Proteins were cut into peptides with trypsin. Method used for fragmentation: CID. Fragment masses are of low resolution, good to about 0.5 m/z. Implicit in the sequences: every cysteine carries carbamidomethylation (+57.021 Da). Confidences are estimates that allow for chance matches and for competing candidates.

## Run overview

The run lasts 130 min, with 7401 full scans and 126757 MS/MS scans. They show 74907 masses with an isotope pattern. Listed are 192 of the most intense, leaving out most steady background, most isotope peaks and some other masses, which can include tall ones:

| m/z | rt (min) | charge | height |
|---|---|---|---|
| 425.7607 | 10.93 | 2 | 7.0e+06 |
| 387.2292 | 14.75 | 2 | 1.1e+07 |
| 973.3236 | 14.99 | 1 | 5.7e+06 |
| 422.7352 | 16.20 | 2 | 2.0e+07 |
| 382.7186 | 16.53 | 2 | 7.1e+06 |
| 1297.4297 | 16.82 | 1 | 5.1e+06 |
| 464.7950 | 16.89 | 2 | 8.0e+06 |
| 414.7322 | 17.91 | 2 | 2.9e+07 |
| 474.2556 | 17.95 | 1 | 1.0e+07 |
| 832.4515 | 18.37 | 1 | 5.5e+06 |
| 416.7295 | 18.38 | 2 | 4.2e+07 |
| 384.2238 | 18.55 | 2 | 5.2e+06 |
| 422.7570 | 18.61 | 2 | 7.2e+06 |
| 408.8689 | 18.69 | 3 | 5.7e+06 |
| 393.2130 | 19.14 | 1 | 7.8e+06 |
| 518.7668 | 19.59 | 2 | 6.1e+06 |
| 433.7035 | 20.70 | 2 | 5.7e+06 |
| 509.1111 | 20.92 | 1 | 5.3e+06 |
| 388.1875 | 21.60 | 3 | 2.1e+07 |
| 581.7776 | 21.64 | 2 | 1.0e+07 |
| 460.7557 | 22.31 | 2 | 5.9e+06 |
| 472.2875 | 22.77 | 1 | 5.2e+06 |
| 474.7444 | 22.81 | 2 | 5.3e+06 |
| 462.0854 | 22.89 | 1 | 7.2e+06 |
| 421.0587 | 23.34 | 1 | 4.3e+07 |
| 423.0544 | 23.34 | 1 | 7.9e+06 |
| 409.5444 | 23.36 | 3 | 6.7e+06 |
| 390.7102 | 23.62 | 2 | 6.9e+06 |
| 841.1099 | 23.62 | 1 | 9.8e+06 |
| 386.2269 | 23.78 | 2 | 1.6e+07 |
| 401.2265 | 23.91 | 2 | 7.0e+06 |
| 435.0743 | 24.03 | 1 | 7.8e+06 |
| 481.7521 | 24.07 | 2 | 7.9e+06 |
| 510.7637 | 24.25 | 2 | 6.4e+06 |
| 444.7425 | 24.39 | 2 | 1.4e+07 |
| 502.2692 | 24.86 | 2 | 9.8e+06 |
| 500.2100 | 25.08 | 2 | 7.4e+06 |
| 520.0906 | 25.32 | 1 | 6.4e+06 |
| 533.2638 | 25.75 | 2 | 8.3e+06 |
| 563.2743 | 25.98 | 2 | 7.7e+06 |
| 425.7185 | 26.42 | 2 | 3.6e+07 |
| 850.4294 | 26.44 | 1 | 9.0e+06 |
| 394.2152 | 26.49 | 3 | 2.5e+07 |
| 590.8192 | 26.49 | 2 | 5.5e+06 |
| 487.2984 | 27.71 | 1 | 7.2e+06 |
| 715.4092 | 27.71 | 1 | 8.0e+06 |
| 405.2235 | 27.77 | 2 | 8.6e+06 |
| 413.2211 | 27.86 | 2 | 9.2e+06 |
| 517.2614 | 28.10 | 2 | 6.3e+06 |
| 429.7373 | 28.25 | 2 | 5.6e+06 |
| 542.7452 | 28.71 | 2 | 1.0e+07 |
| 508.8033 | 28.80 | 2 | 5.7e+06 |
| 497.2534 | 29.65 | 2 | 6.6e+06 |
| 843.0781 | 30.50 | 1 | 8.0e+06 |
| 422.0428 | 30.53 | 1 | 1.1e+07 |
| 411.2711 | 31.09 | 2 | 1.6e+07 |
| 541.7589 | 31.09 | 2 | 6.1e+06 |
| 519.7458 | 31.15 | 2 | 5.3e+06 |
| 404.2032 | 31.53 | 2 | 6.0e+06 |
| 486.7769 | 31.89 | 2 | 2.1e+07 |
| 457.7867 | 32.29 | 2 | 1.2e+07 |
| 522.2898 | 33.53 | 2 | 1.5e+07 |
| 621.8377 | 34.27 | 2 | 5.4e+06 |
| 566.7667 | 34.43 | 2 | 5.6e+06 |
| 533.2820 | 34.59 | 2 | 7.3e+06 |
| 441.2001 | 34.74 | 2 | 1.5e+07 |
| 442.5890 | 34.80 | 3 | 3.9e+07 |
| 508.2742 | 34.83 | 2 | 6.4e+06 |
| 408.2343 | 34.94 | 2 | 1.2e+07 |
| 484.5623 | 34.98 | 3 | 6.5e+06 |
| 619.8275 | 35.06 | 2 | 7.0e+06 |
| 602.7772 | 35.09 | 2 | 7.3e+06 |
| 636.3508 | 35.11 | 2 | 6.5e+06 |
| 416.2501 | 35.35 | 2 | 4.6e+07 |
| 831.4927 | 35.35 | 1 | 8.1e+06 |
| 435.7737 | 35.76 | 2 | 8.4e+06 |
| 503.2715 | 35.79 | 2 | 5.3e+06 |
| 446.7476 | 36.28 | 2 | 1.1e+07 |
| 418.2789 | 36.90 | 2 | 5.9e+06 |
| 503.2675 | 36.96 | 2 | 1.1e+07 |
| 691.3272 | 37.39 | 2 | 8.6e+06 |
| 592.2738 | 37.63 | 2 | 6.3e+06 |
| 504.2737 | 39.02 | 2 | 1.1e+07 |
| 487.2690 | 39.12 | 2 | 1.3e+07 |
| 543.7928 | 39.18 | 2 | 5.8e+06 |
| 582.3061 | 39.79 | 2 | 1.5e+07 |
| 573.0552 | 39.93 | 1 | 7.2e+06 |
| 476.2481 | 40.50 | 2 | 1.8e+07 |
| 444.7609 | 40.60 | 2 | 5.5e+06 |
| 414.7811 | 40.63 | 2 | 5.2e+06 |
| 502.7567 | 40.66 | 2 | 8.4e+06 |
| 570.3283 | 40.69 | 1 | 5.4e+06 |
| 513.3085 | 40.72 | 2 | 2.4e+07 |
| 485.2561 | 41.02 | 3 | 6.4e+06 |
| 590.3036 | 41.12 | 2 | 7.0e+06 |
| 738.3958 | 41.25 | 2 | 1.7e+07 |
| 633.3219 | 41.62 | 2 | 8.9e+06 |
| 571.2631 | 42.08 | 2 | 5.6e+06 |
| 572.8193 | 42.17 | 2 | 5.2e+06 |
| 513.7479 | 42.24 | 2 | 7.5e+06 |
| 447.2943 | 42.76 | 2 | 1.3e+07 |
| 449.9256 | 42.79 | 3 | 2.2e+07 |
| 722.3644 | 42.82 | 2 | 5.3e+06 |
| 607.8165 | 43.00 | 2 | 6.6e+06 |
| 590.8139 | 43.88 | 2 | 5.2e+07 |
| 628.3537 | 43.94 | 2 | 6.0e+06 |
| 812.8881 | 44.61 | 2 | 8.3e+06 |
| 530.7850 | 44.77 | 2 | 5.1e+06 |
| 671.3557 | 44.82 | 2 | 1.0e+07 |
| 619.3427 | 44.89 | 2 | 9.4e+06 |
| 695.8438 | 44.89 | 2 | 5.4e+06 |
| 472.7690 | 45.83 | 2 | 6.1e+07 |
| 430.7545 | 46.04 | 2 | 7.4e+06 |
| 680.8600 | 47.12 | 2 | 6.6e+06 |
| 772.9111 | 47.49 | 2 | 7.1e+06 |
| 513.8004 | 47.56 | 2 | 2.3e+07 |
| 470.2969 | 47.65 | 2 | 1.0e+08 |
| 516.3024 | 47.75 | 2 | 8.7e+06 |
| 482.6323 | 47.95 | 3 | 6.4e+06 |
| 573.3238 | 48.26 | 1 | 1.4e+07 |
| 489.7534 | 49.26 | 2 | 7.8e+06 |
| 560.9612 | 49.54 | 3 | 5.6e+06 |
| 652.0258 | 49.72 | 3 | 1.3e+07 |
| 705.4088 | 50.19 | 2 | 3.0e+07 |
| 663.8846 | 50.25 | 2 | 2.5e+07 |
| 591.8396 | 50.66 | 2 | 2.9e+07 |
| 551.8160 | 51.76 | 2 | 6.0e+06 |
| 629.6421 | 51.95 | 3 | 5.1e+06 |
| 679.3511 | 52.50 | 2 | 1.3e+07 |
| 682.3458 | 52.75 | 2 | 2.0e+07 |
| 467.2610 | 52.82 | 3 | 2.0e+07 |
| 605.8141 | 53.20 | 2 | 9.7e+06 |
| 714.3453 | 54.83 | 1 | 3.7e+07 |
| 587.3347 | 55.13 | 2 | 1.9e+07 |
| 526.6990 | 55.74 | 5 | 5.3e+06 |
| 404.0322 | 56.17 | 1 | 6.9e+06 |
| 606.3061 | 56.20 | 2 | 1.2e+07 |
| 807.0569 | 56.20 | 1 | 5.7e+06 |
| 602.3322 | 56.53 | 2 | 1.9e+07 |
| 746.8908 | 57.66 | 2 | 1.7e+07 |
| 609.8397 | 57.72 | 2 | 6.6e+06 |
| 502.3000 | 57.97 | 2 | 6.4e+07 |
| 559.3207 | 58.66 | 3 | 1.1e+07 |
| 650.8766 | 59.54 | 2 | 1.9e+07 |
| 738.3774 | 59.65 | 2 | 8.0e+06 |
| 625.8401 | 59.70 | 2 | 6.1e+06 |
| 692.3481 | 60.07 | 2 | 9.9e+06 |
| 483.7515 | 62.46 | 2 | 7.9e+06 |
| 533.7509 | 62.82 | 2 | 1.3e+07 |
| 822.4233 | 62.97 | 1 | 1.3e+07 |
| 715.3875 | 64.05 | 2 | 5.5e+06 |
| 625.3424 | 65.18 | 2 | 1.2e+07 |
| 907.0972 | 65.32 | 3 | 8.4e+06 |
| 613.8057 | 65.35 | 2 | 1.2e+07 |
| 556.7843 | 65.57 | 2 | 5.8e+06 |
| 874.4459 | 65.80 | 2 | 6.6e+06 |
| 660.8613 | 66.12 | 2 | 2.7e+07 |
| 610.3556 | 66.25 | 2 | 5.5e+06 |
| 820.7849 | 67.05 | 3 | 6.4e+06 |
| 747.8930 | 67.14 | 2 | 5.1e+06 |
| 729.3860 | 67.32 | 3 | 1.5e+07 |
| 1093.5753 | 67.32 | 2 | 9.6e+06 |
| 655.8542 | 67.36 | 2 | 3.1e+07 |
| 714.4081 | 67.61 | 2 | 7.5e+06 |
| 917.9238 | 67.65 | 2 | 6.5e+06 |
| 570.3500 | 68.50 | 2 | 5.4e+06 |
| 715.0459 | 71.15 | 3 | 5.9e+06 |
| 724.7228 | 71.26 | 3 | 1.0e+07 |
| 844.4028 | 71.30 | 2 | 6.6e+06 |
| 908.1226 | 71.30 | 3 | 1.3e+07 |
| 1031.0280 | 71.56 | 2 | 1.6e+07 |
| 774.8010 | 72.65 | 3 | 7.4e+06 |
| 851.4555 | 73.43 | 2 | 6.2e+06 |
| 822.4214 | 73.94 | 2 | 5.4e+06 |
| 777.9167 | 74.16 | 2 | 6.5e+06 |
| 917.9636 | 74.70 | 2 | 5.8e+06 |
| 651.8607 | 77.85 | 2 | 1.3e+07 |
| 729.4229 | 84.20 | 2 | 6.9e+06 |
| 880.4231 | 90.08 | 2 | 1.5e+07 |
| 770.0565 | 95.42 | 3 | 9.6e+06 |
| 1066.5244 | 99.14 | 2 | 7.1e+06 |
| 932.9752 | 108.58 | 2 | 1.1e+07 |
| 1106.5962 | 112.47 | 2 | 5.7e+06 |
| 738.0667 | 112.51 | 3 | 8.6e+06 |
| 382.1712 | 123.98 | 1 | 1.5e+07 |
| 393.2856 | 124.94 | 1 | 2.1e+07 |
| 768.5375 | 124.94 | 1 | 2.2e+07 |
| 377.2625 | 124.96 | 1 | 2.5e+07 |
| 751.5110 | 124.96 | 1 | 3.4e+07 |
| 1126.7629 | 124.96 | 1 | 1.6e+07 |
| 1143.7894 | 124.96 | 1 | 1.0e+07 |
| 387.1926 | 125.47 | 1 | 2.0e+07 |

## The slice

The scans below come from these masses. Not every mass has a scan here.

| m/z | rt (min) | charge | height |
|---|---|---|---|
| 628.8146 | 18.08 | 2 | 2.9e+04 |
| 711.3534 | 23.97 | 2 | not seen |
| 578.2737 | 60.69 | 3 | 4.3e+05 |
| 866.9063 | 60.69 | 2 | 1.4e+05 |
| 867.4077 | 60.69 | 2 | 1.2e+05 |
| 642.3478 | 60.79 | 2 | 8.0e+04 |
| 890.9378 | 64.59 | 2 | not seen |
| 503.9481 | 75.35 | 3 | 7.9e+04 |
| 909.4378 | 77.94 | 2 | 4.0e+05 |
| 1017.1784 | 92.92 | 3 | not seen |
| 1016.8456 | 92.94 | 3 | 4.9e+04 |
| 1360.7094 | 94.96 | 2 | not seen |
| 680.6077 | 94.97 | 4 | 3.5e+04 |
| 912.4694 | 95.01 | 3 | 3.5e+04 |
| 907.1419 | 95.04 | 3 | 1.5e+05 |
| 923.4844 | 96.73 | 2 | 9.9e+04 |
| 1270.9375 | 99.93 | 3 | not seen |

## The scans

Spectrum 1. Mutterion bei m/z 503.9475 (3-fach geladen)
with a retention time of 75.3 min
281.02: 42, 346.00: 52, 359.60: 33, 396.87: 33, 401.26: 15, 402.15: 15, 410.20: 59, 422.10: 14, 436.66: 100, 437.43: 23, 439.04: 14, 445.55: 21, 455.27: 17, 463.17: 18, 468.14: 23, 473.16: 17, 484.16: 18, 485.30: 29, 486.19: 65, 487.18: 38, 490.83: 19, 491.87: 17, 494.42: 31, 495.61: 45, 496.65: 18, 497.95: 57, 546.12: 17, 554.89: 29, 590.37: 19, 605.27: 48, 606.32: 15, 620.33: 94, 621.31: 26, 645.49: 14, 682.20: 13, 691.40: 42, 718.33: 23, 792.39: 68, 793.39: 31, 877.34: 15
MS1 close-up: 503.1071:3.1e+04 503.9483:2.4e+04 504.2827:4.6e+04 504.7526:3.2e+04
Best match: IAEQYITAFAALAK - 90%
Assignments:
473.16,y5
620.33,y6
691.40,y7
346.00,y7++
792.39,y8
396.87,y8++
605.27,b5
718.33,b6
410.20,b7++
445.55,b8++
554.89,b10++
682.20,b13++
455.27,y5-H2O
401.26,b7-H2O++
436.66,b8-H2O++
497.95,precursor-H2O+++
606.32,b5 13C
621.31,y6 13C
793.39,y8 13C

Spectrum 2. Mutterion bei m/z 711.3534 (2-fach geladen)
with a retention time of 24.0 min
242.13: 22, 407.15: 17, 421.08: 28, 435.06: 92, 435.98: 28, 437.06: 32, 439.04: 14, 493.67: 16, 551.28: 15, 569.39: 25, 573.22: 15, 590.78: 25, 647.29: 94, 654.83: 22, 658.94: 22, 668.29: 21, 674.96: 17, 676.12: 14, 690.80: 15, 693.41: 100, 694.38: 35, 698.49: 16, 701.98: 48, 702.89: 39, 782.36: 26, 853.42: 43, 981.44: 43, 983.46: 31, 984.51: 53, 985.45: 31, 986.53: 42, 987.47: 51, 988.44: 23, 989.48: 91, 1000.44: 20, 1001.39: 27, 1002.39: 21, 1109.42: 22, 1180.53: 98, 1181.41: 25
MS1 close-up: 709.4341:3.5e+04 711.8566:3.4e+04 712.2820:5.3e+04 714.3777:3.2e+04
Best match: LQAQQANSEAAYK - 99%
Assignments:
668.29,y6
782.36,y7
853.42,y8
981.44,y9
1109.42,y10
1180.53,y11
590.78,y11++
654.83,y12++
242.13,b2
569.39,b5
551.28,b5-H2O
1181.41,y11 13C

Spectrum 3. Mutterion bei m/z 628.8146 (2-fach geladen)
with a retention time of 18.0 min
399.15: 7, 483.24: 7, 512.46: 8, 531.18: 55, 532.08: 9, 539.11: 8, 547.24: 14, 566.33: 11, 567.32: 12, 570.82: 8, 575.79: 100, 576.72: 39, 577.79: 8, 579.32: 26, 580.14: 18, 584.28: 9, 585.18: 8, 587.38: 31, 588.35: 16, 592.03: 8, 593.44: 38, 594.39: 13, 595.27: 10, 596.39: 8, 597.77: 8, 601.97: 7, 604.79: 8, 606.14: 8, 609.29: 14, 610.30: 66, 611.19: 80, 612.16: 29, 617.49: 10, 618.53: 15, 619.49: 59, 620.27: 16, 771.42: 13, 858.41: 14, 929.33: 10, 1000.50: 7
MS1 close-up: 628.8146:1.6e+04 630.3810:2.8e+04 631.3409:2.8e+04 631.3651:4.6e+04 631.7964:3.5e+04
Best match: AGGAAASGGAAAEAPK - 65% or none of these - 35%
Assignments:
771.42,y9
858.41,y10
929.33,y11
1000.50,y12
593.44,y15++
399.15,b6
619.49,precursor-H2O++

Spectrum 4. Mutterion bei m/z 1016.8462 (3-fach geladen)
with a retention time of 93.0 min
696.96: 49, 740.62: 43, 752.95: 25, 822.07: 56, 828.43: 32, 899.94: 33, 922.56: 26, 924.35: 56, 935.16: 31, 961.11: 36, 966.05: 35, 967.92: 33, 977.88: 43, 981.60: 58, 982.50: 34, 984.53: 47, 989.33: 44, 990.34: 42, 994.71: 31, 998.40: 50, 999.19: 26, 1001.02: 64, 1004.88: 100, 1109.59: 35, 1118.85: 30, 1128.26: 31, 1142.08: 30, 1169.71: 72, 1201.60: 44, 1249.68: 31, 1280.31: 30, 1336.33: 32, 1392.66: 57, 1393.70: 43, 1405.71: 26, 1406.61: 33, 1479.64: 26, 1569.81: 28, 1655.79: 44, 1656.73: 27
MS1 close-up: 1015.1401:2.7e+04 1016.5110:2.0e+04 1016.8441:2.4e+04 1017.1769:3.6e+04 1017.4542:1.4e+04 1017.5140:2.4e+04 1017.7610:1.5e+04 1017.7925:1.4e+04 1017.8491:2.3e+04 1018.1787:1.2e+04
Best match: VLADTFFGPSDVGVYSPSVQNTLYLMAR via the M+1 peak - 60% or none of these - 40%
Assignments:
981.60,y8
1109.59,y9
1392.66,y12
696.96,y12++
1479.64,y13
740.62,y13++
822.07,y14++
899.94,y16++
1249.68,b12
1405.71,b14
1655.79,b16
828.43,b16++
1336.33,b25++
961.11,b19-H2O++
982.50,y8 13C
1393.70,y12 13C
1656.73,b16 13C

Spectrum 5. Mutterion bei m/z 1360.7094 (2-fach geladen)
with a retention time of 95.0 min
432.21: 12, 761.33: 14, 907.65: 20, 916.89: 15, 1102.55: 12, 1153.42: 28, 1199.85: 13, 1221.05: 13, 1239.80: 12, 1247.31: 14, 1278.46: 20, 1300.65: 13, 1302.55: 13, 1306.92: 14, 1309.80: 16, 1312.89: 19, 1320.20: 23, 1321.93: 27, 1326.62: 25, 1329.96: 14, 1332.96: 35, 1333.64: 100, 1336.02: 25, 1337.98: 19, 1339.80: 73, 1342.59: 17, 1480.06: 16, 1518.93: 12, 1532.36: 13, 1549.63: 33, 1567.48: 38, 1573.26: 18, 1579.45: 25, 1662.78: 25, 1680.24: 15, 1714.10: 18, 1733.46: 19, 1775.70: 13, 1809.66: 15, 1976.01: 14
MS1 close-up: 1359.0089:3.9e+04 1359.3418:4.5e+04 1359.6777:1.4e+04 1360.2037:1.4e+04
Best match: TALQDAASVSLLMTTTEAAVAELPSTK via the M+1 peak - 75% or none of these - 25%
Assignments:
432.21,y4
1549.63,y15
1662.78,y16
1775.70,y17
1309.80,y26++
1153.42,b12-NH3 or y23++
1300.65,y13-NH3 or y26-H2O++

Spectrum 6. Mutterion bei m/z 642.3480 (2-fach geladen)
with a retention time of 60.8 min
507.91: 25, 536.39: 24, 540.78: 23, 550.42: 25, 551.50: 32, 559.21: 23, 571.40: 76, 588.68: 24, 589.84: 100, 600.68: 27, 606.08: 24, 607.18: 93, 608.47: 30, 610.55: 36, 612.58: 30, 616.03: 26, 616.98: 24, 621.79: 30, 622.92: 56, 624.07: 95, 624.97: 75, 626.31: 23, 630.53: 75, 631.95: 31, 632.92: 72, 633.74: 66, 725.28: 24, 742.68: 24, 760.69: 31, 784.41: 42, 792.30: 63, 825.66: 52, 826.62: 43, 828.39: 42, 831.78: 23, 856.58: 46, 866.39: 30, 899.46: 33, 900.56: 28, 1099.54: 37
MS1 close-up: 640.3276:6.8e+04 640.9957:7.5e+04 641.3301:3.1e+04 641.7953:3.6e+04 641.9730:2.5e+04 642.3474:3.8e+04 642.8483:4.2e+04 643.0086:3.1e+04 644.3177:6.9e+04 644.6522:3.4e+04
Best match: ALAEAYELIYK - 98%
Assignments:
536.39,y4
828.39,y6
899.46,y7
1099.54,y9
550.42,y9++

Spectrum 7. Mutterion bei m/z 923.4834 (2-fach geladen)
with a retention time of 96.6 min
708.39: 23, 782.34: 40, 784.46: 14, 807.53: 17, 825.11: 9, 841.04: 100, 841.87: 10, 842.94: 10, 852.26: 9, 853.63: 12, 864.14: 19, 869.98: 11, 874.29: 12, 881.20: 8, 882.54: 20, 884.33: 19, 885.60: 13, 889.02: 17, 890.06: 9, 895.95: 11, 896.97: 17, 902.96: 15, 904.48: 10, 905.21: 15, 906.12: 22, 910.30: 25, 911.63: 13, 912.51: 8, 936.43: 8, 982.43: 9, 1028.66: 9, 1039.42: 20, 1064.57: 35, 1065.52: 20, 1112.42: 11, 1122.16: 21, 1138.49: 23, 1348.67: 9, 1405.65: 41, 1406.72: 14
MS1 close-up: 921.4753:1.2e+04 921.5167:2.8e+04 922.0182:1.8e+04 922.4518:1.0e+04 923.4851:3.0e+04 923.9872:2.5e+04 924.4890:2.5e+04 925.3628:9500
Best match: LDLVGPIVEQPEYNLF - 90%
Assignments:
782.34,y6
910.30,y7
1039.42,y8
1138.49,y9
1348.67,y11
1405.65,y12
708.39,b7
807.53,b8
936.43,b9
1064.57,b10
1065.52,b10 13C
1406.72,y12 13C

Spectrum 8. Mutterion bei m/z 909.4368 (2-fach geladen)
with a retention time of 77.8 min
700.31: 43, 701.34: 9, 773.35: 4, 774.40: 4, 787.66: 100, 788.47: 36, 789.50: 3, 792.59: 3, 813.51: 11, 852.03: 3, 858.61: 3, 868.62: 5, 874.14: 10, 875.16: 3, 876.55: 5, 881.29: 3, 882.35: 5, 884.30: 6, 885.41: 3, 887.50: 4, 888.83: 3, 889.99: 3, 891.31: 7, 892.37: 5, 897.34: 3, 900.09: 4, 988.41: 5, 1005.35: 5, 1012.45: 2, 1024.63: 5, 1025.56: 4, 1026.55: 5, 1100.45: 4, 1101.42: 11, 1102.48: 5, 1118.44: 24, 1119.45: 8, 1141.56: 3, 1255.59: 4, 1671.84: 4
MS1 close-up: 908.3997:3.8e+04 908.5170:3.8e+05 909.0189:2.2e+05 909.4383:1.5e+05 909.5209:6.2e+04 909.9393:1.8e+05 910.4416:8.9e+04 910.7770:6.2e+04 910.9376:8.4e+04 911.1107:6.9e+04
Best match: DWNFNEQALPDDLIK - 99%
Assignments:
700.31,y6
813.51,y7
1012.45,y9
1141.56,y10
1255.59,y11
852.03,y14++
1005.35,b8
1118.44,b9
1671.84,b14
988.41,b8-NH3
1100.45,b9-H2O
1101.42,b9-NH3
701.34,y6 13C
1102.48,b9-NH3 13C
1119.45,b9 13C

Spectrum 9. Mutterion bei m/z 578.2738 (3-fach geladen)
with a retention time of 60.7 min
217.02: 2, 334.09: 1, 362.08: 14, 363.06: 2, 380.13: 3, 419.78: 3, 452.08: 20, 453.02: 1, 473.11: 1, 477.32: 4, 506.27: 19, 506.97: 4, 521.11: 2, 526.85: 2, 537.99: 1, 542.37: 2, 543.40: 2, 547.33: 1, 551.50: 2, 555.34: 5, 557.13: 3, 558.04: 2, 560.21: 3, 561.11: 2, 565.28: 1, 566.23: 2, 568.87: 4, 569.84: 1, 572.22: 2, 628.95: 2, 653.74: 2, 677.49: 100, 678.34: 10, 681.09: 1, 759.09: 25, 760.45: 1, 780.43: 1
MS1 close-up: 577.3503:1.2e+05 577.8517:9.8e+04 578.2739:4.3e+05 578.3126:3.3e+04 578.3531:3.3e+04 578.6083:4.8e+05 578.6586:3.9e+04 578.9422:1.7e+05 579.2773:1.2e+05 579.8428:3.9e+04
Best match: DTYPFGVDPVWHGSR - 99%
Assignments:
526.85,y9++
555.34,y10++
628.95,y11++
677.49,y12++
452.08,y12+++
759.09,y13++
506.27,y13+++
380.13,b3
362.08,b3-H2O
363.06,b3-H2O 13C

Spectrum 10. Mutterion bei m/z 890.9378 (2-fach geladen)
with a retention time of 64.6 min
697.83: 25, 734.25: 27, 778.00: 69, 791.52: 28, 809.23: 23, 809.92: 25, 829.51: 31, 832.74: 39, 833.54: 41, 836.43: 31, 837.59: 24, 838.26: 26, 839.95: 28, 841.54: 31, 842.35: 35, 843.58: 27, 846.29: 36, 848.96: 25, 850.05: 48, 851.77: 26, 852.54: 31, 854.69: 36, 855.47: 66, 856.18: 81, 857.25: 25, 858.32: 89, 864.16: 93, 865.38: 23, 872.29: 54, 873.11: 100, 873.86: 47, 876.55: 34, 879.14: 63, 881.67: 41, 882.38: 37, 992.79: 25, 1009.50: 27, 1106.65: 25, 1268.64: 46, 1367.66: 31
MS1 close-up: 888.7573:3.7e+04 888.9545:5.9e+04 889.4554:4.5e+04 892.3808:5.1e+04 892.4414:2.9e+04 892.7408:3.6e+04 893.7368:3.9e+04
Best match: CPGVVSCSDILIYAAR - 60% or none of these - 40%
Assignments:
1268.64,y11
1367.66,y12
734.25,y13++
881.67,precursor-H2O++

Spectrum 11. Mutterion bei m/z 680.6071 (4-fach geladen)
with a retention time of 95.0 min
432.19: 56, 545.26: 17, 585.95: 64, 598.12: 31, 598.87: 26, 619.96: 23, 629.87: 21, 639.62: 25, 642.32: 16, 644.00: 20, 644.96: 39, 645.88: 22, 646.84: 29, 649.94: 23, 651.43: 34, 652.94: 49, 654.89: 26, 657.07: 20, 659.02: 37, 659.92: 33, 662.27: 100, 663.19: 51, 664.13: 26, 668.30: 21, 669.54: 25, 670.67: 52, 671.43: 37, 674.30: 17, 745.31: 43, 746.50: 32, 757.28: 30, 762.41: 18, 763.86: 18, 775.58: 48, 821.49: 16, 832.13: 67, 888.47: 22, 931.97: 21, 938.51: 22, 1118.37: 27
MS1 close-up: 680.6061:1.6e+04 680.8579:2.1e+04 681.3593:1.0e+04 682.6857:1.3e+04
Best match: TALQDAASVSLLMTTTEAAVAELPSTK - 90%
Assignments:
432.19,y4
545.26,y5
674.30,y6
745.31,y7
775.58,y15++
832.13,y16++
888.47,y17++
931.97,y18++
651.43,b13++
938.51,b19++
642.32,b13-H2O++

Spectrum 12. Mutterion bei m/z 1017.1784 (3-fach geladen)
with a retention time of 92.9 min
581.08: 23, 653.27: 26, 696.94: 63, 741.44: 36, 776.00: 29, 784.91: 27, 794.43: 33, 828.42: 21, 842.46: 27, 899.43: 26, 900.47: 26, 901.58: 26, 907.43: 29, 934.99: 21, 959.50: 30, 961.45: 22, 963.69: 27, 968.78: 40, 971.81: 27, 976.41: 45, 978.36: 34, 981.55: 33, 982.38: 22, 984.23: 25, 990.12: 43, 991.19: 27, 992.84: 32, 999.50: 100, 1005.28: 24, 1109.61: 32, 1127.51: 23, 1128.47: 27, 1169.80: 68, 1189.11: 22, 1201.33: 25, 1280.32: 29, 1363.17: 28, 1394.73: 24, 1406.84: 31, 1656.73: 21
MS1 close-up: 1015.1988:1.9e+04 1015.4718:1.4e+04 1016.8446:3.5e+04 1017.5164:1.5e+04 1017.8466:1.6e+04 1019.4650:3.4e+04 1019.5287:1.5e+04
Best match: VLADTFFGPSDVGVYSPSVQNTLYLMAR via the M+2 peak - 60% or none of these - 40%
Assignments:
653.27,y5
981.55,y8
1109.61,y9
696.94,y12++
1127.51,y21++
1201.33,y22++
794.43,b7
784.91,b15++
828.42,b16++
776.00,b15-H2O++
1189.11,b23-H2O++
982.38,y8 13C

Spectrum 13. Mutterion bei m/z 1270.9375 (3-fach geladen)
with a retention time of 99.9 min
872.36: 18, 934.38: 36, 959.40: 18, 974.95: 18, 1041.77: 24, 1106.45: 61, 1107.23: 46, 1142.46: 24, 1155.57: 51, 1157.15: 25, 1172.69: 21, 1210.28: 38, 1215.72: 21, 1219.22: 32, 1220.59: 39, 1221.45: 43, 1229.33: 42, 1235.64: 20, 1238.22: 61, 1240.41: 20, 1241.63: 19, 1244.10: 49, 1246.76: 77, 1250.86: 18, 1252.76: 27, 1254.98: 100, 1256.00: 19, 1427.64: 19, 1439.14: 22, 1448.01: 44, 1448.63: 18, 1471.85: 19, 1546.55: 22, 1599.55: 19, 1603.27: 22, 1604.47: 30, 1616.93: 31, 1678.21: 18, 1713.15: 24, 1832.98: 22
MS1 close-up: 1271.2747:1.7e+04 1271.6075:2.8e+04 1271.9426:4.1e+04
Best match: VSAEAETDNPQSELKPGIDLLGPVDELFFDMYDR - 85% or none of these - 15%
Assignments:
1235.64,y9
1546.55,y12
1448.01,y25++
1041.77,y27+++
1713.15,y30++
1238.22,y33+++
1142.46,b11
1229.33,b12
1599.55,b15
934.38,b18++
1172.69,b23-H2O++
1106.45,y8 or y19++
1439.14,y25-NH3++ or y25-H2O++

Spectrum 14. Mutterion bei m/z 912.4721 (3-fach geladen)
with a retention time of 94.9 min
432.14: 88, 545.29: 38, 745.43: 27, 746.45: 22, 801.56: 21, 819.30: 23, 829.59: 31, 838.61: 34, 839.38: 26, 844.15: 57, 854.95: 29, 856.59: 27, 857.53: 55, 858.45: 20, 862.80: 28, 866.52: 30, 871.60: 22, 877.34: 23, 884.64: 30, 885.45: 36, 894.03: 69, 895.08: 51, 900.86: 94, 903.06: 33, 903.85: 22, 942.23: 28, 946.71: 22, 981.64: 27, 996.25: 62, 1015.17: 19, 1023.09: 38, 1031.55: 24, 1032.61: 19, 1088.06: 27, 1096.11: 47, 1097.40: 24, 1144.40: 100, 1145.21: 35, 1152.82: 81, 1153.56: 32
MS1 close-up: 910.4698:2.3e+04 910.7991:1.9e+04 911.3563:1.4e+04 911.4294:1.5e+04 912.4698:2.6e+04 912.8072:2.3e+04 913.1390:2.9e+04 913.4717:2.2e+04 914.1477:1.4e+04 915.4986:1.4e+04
Compared with scan 11, this peptide measures about 16.00 Da heavier. Recurring here: scan 11's y4, y5 and y7. Shifted by that mass, divided by the ion's charge: scan 11's b19++ to 946.71.
Best match: TALQDAASVSLLM(+15.99)TTTEAAVAELPSTK - 60% or none of these - 40%
Assignments:
432.14,y4
545.29,y5
745.43,y7
844.15,y8
857.53,b9
946.71,b19++
996.25,b20++
1031.55,b21++
1096.11,b22++
1152.82,b23++
866.52,b17-H2O++
858.45,b9 13C

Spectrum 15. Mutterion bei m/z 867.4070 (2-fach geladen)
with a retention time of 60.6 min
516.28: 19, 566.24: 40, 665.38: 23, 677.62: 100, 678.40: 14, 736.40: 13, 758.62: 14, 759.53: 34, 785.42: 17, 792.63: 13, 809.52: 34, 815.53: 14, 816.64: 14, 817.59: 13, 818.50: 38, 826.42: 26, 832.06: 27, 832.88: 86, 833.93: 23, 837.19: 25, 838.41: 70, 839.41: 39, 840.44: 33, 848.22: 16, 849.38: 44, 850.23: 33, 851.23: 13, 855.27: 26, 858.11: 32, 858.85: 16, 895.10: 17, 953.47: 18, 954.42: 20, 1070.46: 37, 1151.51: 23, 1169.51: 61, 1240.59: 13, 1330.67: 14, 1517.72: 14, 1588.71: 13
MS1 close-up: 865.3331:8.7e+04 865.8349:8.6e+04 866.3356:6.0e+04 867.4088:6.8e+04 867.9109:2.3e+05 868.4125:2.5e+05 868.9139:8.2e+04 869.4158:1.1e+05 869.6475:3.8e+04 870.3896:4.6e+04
Best match: DTYPFGVDPVWHGSR via the M+1 peak - 65% or none of these - 35%
Assignments:
838.41,y7
953.47,y8
677.62,y12++
809.52,y14++
736.40,b13++
858.11,precursor-H2O++
839.41,y7 13C

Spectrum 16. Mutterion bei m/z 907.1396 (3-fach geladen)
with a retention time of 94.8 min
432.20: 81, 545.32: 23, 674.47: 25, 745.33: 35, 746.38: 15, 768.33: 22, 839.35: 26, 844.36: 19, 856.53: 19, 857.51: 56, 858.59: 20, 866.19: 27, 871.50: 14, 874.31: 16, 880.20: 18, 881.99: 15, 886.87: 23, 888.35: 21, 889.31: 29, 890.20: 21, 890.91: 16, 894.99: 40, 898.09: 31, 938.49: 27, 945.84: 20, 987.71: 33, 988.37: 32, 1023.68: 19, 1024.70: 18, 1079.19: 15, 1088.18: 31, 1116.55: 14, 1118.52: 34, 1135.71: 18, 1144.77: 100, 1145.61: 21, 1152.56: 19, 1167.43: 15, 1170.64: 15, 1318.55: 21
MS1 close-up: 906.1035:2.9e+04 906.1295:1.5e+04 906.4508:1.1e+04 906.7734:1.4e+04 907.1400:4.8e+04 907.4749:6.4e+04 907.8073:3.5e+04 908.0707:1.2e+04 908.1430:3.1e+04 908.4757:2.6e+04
The same neutral mass as scan 11, in a different charge state and at about the same time. Shared peaks include that scan's b19++, y4, y5, y6, y7 and y17++.
Best match: TALQDAASVSLLMTTTEAAVAELPSTK - 90%
Assignments:
432.20,y4
545.32,y5
674.47,y6
745.33,y7
844.36,y8
888.35,y17++
857.51,b9
1170.64,b12
938.49,b19++
987.71,b20++
1023.68,b21++
1088.18,b22++
1144.77,b23++
839.35,b9-H2O
1152.56,b12-H2O
1079.19,b22-H2O++
1135.71,b23-H2O++
746.38,y7 13C
858.59,b9 13C

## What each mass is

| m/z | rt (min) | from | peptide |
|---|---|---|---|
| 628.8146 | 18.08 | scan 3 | AGGAAASGGAAAEAPK (uncertain) |
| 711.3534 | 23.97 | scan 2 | LQAQQANSEAAYK |
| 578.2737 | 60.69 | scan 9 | DTYPFGVDPVWHGSR |
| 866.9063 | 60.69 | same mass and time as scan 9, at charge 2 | DTYPFGVDPVWHGSR |
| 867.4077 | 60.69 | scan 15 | DTYPFGVDPVWHGSR via the M+1 peak (uncertain) |
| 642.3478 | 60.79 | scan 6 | ALAEAYELIYK |
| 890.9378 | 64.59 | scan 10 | CPGVVSCSDILIYAAR (uncertain) |
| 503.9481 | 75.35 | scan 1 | IAEQYITAFAALAK |
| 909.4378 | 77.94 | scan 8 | DWNFNEQALPDDLIK |
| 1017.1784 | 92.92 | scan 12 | VLADTFFGPSDVGVYSPSVQNTLYLMAR via the M+2 peak (uncertain) |
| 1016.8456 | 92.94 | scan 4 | VLADTFFGPSDVGVYSPSVQNTLYLMAR via the M+1 peak (uncertain) |
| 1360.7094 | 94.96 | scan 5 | TALQDAASVSLLMTTTEAAVAELPSTK via the M+1 peak (uncertain) |
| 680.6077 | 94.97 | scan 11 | TALQDAASVSLLMTTTEAAVAELPSTK |
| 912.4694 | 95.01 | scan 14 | TALQDAASVSLLM(+15.99)TTTEAAVAELPSTK (uncertain) |
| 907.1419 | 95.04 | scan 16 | TALQDAASVSLLMTTTEAAVAELPSTK |
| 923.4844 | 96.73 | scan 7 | LDLVGPIVEQPEYNLF |
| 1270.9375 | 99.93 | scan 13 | VSAEAETDNPQSELKPGIDLLGPVDELFFDMYDR |